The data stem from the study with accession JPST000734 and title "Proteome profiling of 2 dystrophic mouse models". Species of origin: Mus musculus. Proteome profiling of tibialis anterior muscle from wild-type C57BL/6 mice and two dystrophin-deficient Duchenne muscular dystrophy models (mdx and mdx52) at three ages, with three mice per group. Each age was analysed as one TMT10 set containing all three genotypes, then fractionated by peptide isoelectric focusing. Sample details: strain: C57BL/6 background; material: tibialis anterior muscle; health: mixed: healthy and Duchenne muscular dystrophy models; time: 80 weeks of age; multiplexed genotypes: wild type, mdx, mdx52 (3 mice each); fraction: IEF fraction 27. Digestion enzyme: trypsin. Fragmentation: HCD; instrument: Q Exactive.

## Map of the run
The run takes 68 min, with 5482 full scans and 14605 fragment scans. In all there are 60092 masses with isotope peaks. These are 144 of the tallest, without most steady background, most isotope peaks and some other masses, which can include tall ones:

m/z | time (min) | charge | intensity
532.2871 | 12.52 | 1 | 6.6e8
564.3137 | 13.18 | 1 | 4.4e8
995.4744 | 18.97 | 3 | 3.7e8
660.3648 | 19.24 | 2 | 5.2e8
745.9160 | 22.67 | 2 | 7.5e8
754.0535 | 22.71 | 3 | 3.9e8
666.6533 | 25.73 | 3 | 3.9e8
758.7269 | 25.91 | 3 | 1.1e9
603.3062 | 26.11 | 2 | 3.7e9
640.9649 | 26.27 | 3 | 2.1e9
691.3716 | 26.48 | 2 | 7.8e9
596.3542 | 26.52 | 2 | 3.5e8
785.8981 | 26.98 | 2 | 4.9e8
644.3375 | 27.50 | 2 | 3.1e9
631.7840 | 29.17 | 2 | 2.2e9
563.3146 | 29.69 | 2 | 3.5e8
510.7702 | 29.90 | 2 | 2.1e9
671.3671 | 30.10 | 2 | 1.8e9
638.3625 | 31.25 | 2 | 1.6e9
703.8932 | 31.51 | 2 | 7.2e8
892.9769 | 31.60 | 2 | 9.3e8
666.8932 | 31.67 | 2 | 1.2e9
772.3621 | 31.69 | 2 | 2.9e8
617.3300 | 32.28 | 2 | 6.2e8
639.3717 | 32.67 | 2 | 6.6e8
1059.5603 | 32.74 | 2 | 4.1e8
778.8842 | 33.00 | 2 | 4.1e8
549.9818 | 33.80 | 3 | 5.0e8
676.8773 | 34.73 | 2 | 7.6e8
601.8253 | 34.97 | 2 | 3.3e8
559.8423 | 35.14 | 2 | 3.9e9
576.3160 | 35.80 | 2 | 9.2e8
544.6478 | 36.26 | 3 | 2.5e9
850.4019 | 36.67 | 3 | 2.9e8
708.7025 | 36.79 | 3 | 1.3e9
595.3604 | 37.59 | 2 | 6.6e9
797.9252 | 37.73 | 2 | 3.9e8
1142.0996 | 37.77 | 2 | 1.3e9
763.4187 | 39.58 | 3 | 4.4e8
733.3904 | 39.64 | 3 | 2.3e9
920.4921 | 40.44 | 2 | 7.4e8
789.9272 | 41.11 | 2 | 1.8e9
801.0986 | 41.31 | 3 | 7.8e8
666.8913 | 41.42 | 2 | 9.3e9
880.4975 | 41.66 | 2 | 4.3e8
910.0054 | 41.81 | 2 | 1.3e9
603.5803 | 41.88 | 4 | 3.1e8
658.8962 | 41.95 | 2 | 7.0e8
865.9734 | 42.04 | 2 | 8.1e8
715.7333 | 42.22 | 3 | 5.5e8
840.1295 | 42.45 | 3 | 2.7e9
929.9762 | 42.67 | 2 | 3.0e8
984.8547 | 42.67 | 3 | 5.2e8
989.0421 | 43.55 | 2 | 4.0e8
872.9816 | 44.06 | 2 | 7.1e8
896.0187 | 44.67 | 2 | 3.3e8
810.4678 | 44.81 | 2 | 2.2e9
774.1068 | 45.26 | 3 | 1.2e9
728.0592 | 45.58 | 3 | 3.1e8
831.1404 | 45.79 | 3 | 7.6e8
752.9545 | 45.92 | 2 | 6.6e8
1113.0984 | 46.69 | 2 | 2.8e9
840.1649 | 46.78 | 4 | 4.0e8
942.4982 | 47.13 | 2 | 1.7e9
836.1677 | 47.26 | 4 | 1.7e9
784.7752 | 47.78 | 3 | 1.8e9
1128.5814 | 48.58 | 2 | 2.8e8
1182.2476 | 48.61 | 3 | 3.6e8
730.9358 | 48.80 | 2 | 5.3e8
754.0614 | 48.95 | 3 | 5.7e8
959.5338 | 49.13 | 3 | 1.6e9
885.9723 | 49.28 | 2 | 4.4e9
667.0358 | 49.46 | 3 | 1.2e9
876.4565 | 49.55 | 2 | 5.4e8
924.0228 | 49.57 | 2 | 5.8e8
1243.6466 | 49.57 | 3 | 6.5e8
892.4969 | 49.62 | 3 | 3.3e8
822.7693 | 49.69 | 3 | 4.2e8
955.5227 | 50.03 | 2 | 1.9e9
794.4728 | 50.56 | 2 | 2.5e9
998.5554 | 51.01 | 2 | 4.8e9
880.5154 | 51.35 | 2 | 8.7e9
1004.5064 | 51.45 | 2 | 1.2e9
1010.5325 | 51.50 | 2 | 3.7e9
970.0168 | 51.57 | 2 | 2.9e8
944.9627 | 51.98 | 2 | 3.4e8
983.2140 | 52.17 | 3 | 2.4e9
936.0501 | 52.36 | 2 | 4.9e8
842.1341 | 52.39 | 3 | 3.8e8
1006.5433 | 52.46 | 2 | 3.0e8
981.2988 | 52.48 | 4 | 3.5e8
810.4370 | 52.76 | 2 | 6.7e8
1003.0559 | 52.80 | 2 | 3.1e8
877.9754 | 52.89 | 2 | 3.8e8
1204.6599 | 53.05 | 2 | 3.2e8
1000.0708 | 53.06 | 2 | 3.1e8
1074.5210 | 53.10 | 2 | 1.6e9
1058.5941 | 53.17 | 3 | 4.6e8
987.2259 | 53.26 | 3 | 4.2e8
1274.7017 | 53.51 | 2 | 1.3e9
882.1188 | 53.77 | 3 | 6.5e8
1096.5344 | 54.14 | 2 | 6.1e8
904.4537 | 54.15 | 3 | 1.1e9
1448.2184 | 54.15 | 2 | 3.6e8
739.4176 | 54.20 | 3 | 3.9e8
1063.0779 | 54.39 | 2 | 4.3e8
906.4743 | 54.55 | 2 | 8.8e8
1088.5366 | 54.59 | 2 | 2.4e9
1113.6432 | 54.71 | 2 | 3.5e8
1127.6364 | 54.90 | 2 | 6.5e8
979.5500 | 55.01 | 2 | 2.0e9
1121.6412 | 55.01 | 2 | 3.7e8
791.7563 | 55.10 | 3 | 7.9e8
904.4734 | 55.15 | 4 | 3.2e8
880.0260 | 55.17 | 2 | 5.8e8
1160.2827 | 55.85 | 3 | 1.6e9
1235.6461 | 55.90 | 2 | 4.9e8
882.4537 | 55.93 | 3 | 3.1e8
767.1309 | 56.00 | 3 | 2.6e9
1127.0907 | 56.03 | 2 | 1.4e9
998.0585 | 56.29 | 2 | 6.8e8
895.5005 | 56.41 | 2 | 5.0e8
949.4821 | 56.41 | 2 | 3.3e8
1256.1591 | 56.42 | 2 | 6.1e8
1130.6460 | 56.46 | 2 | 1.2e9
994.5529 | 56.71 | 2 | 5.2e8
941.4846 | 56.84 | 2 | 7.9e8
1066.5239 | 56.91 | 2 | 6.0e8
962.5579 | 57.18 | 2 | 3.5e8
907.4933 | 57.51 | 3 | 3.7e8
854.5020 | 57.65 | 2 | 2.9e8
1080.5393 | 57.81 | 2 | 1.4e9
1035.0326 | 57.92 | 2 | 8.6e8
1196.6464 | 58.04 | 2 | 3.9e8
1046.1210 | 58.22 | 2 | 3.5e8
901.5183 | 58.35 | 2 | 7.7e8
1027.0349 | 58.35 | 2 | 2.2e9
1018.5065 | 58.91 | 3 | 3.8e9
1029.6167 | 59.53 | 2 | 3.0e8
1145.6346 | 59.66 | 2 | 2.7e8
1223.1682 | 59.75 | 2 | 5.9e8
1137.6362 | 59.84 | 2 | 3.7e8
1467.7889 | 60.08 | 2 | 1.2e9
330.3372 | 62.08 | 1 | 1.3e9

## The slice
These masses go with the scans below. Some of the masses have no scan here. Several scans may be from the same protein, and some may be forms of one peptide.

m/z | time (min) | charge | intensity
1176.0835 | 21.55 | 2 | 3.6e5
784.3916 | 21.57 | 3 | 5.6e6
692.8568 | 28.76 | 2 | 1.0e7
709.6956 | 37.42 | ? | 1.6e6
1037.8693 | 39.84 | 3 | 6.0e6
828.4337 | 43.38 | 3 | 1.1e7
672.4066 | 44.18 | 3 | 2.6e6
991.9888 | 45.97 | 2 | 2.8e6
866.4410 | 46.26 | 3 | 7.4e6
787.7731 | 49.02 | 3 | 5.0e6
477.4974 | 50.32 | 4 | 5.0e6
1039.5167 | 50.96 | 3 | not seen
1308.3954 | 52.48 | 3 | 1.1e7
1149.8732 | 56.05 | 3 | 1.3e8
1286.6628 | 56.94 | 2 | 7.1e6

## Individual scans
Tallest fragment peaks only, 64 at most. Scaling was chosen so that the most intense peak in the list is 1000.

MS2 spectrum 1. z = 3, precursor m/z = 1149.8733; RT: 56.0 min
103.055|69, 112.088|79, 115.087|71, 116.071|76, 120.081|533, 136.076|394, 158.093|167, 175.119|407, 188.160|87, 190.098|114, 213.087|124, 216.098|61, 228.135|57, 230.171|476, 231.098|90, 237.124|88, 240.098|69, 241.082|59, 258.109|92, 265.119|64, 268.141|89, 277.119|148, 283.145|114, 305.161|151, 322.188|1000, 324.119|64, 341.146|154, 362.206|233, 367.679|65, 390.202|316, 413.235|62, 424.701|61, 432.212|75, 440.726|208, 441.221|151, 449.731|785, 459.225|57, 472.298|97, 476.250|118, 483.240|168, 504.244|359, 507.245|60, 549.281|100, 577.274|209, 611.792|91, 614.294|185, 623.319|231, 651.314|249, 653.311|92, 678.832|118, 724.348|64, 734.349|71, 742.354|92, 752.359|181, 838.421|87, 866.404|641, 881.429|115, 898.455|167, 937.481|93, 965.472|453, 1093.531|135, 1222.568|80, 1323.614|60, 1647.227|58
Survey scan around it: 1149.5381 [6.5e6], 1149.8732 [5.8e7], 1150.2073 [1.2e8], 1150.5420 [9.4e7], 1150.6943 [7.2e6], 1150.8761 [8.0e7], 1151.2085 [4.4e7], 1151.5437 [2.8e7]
Assigned peaks:
y1	175.119
y2	322.188
y4	614.294
y6	898.455
y6^2	449.731
y7^2	507.245
y10^2	678.832
b1	390.202
b2	504.244
b3	651.314
b4	752.359
b5	866.404
b6	965.472
b7	1093.531
b8	1222.568
b9	1323.614
y1-17	158.093
y2-17	305.161
y6-17	881.429
y6-18^2	440.726
y6-17^2	441.221
b4-18	734.349
a1	362.206
a2	476.250
a3	623.319
a6	937.481
internal-ET-18	213.087
internal-TN	216.098
internal-VQ	228.135
internal-ET	231.098
internal-TY-28	237.124
internal-QE-18	240.098
internal-QE	258.109
internal-TY	265.119
internal-FE	277.119
internal-QRYE	577.274
immonium R-17	112.088
immonium F	120.081
immonium Y	136.076
intact tag	230.171
First choice: (tmt)-C(cam)NFTNVQETYFEVTELTEDQRYEFR [very strong]

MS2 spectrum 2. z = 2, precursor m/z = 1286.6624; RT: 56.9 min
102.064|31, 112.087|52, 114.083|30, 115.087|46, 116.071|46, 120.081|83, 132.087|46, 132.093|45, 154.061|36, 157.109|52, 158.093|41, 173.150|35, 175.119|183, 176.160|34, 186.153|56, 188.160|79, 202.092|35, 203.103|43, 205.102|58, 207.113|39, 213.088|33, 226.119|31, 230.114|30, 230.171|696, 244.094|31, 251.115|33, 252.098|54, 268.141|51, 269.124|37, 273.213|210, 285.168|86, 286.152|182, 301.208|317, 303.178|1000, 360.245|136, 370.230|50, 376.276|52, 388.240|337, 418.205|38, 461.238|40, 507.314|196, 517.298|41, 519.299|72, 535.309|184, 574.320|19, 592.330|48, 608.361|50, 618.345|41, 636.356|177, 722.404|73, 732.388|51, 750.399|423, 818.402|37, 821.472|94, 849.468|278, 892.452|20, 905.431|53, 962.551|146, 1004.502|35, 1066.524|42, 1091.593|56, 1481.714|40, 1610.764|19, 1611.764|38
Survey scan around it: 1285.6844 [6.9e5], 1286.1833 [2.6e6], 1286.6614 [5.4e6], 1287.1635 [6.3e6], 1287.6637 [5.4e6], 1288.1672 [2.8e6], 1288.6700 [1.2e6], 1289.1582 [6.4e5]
Assigned peaks:
y1	175.119
y2	303.178
y3	418.205
y7	818.402
y8	905.431
y9	1004.502
y13	1481.714
y14	1610.764
b1	301.208
b2	388.240
b3	535.309
b4	636.356
b5	750.399
b6	849.468
b7	962.551
b8	1091.593
y1-18	157.109
y1-17	158.093
y2-18	285.168
y2-17	286.152
b2-18	370.230
b3-18	517.298
b4-18	618.345
b5-18	732.388
a1	273.213
a2	360.245
a3	507.314
a4	608.361
a5	722.404
a6	821.472
internal-TQ	230.114
internal-DQ	244.094
immonium R-17	112.087
immonium F	120.081
intact tag	230.171
y14+i	1611.764
First choice: (tmt)-ASFTNVIETQFTVSGLTEDQR [very strong]

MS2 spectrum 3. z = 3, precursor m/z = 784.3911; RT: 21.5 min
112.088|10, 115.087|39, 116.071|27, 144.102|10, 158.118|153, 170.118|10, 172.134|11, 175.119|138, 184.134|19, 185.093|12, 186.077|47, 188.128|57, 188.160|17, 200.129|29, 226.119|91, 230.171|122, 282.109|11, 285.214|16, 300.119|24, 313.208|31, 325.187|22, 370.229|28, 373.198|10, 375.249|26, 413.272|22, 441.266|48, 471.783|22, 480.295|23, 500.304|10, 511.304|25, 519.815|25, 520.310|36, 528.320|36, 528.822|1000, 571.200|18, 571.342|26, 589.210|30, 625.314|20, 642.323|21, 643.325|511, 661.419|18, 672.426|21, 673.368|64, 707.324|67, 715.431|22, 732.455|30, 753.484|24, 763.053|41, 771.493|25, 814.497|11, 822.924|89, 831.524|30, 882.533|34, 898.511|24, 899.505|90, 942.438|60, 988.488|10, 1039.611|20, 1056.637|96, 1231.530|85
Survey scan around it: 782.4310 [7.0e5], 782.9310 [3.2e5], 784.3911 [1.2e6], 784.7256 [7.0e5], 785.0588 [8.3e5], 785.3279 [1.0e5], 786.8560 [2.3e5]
Assigned peaks:
y1	175.119
y3	661.419
y4	732.455
y5	831.524
y6^2	480.295
y7	1056.637
y7^2	528.822
y10^2	673.368
y13^2	822.924
b5	707.324
y4-17	715.431
y5-17	814.497
y6-17^2	471.783
y7-17	1039.611
y7-18^2	519.815
y7-17^2	520.310
b2-64	370.229
b3-64	441.266
b5-64	643.325
b8-64	942.438
b11-64	1231.530
parent-64^3	763.053
internal-PS	185.093
internal-PQ	226.119
internal-SDP-18	282.109
internal-SDP	300.119
internal-PQV	325.187
internal-PSDSSD	589.210
internal-PQVAK(tmt)	753.484
immonium R-17	112.088
intact tag	230.171
First choice: (tmt)-M(ox)GASDPSDSSDPQVAK(tmt)ER [strong]

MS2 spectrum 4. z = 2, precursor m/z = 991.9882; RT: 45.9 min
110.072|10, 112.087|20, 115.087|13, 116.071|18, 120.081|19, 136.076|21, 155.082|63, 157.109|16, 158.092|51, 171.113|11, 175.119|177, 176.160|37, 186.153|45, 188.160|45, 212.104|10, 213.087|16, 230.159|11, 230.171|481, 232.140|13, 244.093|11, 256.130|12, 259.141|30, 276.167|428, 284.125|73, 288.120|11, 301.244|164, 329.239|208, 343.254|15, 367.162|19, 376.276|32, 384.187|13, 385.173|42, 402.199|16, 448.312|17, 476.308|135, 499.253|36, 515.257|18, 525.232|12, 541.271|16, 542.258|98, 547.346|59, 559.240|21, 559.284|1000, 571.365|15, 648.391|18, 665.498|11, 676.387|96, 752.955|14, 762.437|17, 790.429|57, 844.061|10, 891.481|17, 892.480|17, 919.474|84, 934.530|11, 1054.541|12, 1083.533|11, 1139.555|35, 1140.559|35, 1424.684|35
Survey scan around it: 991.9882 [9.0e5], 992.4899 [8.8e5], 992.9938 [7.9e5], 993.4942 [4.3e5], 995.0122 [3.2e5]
Assigned peaks:
y1	175.119
y2	276.167
y5	559.284
b1	329.239
b2	476.308
b3	547.346
b4	676.387
b5	790.429
b6	919.474
b8	1139.555
b11	1424.684
y1-18	157.109
y1-17	158.092
y2-17	259.141
y5-18	541.271
y5-17	542.258
a1	301.244
a2	448.312
a4	648.391
a5	762.437
a6	891.481
internal-PG	155.082
internal-GI	171.113
internal-DP	213.087
internal-EN	244.093
internal-PGE	284.125
internal-GET	288.120
internal-PGET	385.173
immonium R-17	112.087
immonium F	120.081
immonium Y	136.076
intact tag	230.171
a6+i	892.480
b8+i	1140.559
First choice: (tmt)-VFAENEYGIGDPGETR [very strong]

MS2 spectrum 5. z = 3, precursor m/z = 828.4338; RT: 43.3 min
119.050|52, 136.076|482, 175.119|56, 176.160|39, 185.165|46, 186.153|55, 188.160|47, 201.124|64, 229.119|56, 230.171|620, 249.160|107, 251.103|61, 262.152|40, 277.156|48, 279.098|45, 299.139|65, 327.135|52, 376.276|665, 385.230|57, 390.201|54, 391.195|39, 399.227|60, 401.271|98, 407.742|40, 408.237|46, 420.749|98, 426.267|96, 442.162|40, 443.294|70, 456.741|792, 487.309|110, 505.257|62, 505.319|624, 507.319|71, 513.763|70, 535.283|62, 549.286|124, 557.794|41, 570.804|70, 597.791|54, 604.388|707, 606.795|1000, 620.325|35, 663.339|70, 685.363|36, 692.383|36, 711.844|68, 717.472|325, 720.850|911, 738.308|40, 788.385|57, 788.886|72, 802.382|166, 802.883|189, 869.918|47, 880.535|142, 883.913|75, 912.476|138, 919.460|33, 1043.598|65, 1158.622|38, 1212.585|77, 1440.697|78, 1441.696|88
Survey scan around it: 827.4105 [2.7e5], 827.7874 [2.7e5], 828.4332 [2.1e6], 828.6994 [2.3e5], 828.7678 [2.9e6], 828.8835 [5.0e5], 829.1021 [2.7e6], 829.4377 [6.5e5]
Assigned peaks:
y1	376.276
y2	505.319
y3	604.388
y4	717.472
y5	880.535
y6	1043.598
y7	1158.622
b2	443.294
b5^2	399.227
b6	912.476
b6^2	456.741
b8^2	513.763
b9^2	549.286
b10	1212.585
b10^2	606.795
b11^2	663.339
b12	1440.697
b12^2	720.850
b13^2	802.382
b14^2	883.913
y2-18	487.309
y9-17^2	685.363
b2-17	426.267
b10-18^2	597.791
b12-18^2	711.844
internal-DI-28	201.124
internal-DI	229.119
internal-YI-28	249.160
internal-DY-28	251.103
internal-YI	277.156
internal-DY	279.098
internal-YY-28	299.139
internal-YY	327.135
internal-DYY	442.162
immonium Y	136.076
intact tag	230.171
b13^2+i	802.883
b12+i	1441.696
First choice: (tmt)-GRPQEDGGADIDYYIVEK(tmt) [very strong]

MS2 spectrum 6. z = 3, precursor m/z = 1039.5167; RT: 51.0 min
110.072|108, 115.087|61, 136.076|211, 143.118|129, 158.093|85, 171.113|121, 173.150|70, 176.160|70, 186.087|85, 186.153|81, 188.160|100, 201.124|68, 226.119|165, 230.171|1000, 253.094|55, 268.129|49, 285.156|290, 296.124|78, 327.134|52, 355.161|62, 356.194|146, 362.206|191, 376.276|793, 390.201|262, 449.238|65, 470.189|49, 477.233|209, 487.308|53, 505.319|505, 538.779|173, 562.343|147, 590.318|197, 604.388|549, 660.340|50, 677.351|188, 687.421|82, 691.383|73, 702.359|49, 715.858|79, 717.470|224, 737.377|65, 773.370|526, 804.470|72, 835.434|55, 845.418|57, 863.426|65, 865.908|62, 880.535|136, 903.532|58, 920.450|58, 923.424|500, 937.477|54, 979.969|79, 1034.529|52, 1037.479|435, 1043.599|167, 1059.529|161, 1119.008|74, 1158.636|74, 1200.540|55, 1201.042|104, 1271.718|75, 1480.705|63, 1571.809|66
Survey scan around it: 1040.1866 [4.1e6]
Compared with scan 5, the neutral mass is about 633.25 Da heavier. The peaks in common include scan 5's y1, y2, y3, y4, y5, y6 and y7. Moved by the same mass, divided by the ion's charge: that scan's b5^2 to 715.858 (b10^2 here), b6^2 to 773.370 (b11^2 here), b9^2 to 865.908 (b14^2 here), b10^2 to 923.424 (b15^2 here), b11^2 to 979.969 (b16^2 here).
Assigned peaks:
y1	376.276
y2	505.319
y3	604.388
y4	717.470
y5	880.535
y6	1043.599
y7	1158.636
y8	1271.718
y12	1571.809
b1	390.201
b2	477.233
b3	590.318
b4	677.351
b5	863.426
b6	920.450
b7^2	538.779
b10^2	715.858
b11^2	773.370
b14^2	865.908
b15^2	923.424
b16^2	979.969
b17^2	1037.479
b18^2	1119.008
b19^2	1200.540
y2-18	487.308
b5-18	845.418
b7-17	1059.529
a1	362.206
a2	449.238
a5	835.434
internal-GGA	186.087
internal-SL	201.124
internal-PQ	226.119
internal-YY	327.134
internal-PQE	355.161
internal-PQED	470.189
immonium Y	136.076
intact tag	230.171
b19^2+i	1201.042
First choice: (tmt)-C(cam)SLSWGRPQEDGGADIDYYIVEK(tmt) [very strong]

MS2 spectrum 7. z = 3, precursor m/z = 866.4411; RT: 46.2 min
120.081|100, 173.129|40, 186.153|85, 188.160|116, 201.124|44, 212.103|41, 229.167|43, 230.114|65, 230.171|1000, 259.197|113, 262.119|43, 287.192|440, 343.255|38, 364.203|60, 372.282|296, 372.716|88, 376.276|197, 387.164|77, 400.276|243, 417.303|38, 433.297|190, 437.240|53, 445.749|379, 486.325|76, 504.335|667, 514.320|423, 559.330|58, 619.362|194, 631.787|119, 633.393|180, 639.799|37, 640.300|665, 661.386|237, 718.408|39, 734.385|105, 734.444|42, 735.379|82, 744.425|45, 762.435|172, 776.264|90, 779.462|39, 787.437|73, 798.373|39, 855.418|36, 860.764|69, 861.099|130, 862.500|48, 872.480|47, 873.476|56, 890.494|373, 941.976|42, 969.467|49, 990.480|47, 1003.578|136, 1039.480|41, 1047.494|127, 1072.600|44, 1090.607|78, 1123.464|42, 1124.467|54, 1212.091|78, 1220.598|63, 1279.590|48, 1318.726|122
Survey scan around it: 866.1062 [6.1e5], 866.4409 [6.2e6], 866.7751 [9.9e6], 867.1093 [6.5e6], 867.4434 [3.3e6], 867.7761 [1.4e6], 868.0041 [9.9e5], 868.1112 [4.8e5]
Assigned peaks:
y1	376.276
y2	433.297
y3	504.335
y4	619.362
y9	1279.590
y9^2	640.300
b1	287.192
b2	400.276
b3	514.320
b4	661.386
b5	762.435
b6	890.494
b7	1003.578
b8	1090.607
b10	1318.726
b16^2	1047.494
y9-17^2	631.787
b5-18	744.425
b6-18	872.480
b8-18	1072.600
a1	259.197
a2	372.282
a3	486.325
a4	633.393
a5	734.444
a6	862.500
parent-17^3	860.764
internal-LS-28	173.129
internal-LS	201.124
internal-TQ-18	212.103
internal-TQ	230.114
internal-NF	262.119
immonium F	120.081
intact tag	230.171
parent-17^3+i	861.099
First choice: (tmt)-GINFTQLSIDN(deam)C(cam)DRNDAGK(tmt) [weak]; else (tmt)-GINFTQLSIDNC(cam)DRN(deam)DAGK(tmt) [very weak]

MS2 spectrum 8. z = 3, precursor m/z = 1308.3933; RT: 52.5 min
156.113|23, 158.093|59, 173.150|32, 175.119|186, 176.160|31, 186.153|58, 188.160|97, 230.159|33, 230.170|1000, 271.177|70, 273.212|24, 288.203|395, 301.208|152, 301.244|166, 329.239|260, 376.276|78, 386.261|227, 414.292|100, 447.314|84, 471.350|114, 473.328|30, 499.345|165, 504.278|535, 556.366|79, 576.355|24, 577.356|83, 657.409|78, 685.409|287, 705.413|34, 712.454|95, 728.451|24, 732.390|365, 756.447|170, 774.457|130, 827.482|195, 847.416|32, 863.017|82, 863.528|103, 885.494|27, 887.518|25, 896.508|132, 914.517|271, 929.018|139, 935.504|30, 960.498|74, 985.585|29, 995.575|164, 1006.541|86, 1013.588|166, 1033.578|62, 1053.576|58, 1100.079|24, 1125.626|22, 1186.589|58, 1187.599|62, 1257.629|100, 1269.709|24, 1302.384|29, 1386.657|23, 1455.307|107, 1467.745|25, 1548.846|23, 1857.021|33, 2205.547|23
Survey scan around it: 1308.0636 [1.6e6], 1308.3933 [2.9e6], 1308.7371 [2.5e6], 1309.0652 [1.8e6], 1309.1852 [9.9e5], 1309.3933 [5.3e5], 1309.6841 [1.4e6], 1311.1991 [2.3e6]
Assigned peaks:
y1	175.119
y2	288.203
y4	504.278
y6	732.390
y7	847.416
y8	960.498
y10	1186.589
y11	1257.629
y14	1857.021
y14^2	929.018
y22^2	1455.307
b1	329.239
b2	386.261
b3	499.345
b4	556.366
b5	685.409
b6	756.447
b7	827.482
b8	914.517
b9	1013.588
b14^2	863.017
b17^2	1033.578
y1-17	158.093
y2-17	271.177
b8-18	896.508
b9-18	995.575
a1	301.244
a3	471.350
a6	728.451
a9	985.585
parent-17^3	1302.384
internal-PGTVK(tmt)	712.454
intact tag	230.170
y10+i	1187.599
First choice: (tmt)-VGLGEAASVPGTVK(tmt)PEDK(tmt)LEAPELDLDSELR as its M+1 isotope [very strong]

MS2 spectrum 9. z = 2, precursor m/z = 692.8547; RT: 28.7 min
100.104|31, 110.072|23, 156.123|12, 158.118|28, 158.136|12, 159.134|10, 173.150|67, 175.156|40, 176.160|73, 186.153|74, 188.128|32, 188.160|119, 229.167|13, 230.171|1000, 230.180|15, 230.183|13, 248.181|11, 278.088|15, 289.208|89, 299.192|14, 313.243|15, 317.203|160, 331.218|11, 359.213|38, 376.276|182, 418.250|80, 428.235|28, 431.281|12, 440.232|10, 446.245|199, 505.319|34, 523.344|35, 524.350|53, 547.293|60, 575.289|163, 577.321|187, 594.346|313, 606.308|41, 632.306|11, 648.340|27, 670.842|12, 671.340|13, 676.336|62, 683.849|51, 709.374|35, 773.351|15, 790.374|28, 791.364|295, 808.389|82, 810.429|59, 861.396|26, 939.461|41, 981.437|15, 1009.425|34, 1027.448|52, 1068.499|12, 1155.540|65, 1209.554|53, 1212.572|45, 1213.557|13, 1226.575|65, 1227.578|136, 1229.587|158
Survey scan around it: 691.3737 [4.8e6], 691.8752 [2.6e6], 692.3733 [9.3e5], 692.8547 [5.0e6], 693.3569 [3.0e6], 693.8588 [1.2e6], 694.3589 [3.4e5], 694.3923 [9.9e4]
Assigned peaks:
y1	376.276
y2	594.346
y3	709.374
y4	810.429
y5	939.461
y6	1068.499
b1	317.203
b2	446.245
b3	575.289
b4	676.336
b5	791.364
b6	1009.425
y2-17	577.321
b2-18	428.235
b5-18	773.351
a1	289.208
a2	418.250
a3	547.293
a4	648.340
a6	981.437
parent-18^2	683.849
intact tag	230.171
First choice: (tmt)-SEETDW(diox)K(tmt) [strong]

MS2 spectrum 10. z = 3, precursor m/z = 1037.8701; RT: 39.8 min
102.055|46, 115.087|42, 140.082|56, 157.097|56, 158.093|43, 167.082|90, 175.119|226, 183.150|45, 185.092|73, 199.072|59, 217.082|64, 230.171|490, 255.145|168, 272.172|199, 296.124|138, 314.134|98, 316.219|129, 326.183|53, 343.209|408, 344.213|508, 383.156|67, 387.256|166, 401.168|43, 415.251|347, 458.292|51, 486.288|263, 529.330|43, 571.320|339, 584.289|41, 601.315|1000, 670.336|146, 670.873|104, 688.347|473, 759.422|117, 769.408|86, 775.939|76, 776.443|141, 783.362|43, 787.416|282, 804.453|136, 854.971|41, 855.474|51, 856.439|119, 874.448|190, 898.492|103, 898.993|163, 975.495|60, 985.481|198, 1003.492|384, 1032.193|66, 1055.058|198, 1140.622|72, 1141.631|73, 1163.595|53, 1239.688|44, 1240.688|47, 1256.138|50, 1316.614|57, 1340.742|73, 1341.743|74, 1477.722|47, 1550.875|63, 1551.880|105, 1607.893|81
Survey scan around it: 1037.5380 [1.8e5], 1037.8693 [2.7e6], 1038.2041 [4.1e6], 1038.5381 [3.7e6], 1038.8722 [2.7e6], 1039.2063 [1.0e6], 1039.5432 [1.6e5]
Assigned peaks:
y1	175.119
y2	272.172
y3	343.209
y5	571.320
y7	783.362
y8	1140.622
y9	1239.688
y10	1340.742
y10^2	670.873
y12	1550.875
y12^2	775.939
y13	1607.893
y13^2	804.453
y14^2	854.971
y15^2	898.492
y18^2	1055.058
y22^2	1256.138
b1	344.213
b2	415.251
b3	486.288
b4	601.315
b5	688.347
b6	787.416
b7	874.448
b8	1003.492
b11	1316.614
y1-17	158.093
y2-17	255.145
y3-17	326.183
b4-17	584.289
b5-18	670.336
b6-18	769.408
b7-18	856.439
b8-18	985.481
a1	316.219
a2	387.256
a3	458.292
a6	759.422
a8	975.495
parent-17^3	1032.193
internal-PS-28	157.097
internal-PS-18	167.082
internal-PS	185.092
internal-SE-18	199.072
internal-SE	217.082
internal-SEP-18	296.124
internal-SEP	314.134
internal-SEPS	401.168
immonium E	102.055
intact tag	230.171
y12^2+i	776.443
y14^2+i	855.474
y15^2+i	898.993
y8+i	1141.631
y9+i	1240.688
y10+i	1341.743
y12+i	1551.880
First choice: (tmt)-NAADSVSEPSESTGPITVK(tmt)D(-h2o)DVEAPR [weak]; else (tmt)-NAADSVSEPSESTGPITVK(tmt)DD(-h2o)VEAPR [weak]

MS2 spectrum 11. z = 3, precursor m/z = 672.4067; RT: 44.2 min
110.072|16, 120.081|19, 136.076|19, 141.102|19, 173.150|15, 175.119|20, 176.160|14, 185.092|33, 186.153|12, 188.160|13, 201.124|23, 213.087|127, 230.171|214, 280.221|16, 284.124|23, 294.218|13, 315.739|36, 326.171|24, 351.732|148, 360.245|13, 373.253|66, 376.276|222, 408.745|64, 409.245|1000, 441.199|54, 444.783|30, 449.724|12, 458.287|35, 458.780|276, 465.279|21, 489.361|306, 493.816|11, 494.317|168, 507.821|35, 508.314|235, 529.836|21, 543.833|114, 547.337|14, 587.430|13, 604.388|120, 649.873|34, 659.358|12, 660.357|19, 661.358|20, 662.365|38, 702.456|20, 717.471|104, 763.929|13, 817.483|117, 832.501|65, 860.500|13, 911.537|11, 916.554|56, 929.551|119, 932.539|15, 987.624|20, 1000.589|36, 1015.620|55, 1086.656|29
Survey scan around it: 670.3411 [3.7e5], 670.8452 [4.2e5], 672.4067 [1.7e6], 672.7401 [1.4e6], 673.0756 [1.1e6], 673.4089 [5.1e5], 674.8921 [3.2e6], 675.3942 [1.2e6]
Assigned peaks:
y1	376.276
y2	489.361
y3	604.388
y4	717.471
y5	832.501
y6	929.551
y6^2	465.279
y7	1000.589
b1	587.430
b1^2	294.218
b2	702.456
b2^2	351.732
b3	817.483
b3^2	409.245
b4	916.554
b4^2	458.780
b5	1015.620
b5^2	508.314
b6	1086.656
b6^2	543.833
b8^2	649.873
b10^2	763.929
y6-18	911.537
a5	987.624
internal-PD-28	185.092
internal-PD	213.087
internal-APD	284.124
internal-PDL	326.171
internal-PDLD	441.199
intact tag	230.171
First choice: (tmt)-K(tmt)DDVVAPDLDLK(tmt) [very strong]

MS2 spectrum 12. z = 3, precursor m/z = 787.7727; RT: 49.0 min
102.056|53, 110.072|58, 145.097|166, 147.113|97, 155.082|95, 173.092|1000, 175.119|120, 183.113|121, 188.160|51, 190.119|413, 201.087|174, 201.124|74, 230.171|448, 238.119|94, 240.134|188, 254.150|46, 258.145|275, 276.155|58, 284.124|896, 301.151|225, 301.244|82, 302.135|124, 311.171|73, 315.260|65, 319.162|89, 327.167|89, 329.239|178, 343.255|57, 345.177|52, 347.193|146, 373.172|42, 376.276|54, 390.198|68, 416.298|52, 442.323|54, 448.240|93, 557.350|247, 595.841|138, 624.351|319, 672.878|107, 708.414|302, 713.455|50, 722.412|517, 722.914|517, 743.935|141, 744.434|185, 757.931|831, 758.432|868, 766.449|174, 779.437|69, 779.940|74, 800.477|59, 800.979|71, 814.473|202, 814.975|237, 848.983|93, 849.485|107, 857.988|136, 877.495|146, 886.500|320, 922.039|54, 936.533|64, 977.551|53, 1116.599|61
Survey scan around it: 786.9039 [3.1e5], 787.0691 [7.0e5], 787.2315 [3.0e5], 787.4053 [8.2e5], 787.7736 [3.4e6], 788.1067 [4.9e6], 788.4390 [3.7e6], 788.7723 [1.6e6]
Assigned peaks:
b1	329.239
b2	442.323
b3	557.350
b4	713.455
b9^2	595.841
b10^2	624.351
b11^2	672.878
y2-18	201.087
y3-18	302.135
a1	301.244
immonium E	102.056
intact tag	230.171
First choice: (tmt)-VLDRPGPPEGPLK(succ)VTGVTAE [weak]

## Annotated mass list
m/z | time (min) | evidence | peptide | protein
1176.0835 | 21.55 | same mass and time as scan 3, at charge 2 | (tmt)-M(ox)GASDPSDSSDPQVAK(tmt)ER | Ttn
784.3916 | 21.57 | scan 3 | (tmt)-M(ox)GASDPSDSSDPQVAK(tmt)ER | Ttn
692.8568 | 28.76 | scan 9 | (tmt)-SEETDW(diox)K(tmt) | Ttn
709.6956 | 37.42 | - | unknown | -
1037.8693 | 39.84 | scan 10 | (tmt)-NAADSVSEPSESTGPITVK(tmt)D(-h2o)DVEAPR (site uncertain) | Ttn
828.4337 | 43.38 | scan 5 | (tmt)-GRPQEDGGADIDYYIVEK(tmt) | Ttn
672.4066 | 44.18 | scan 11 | (tmt)-K(tmt)DDVVAPDLDLK(tmt) | Ttn
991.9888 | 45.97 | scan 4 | (tmt)-VFAENEYGIGDPGETR | Ttn
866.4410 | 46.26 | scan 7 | (tmt)-GINFTQLSIDN(deam)C(cam)DRNDAGK(tmt) (site uncertain) | Ttn
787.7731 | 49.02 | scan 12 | (tmt)-VLDRPGPPEGPLK(succ)VTGVTAE (only a guess) | Ttn, if the peptide is right
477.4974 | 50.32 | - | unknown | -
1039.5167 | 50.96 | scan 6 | (tmt)-C(cam)SLSWGRPQEDGGADIDYYIVEK(tmt) | Ttn
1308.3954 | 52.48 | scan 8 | (tmt)-VGLGEAASVPGTVK(tmt)PEDK(tmt)LEAPELDLDSELR as its M+1 isotope | Ttn
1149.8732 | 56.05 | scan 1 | (tmt)-C(cam)NFTNVQETYFEVTELTEDQRYEFR | Ttn
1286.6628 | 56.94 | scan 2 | (tmt)-ASFTNVIETQFTVSGLTEDQR | Ttn

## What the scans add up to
- Scans 1, 2, 3, 4, 5, 6, 7, 8, 9, 10 and 11: 11 peptides of Titin (Ttn, A2ASS6). These scans cover residues 21649-21664, 21763-21774, 25359-25379, 25790-25820, 25863-25881, 27523-27547, 27552-27577, 27689-27711, 27914-27920 and 27952-27969 of its 35213 residues. Scan 12 may belong here too.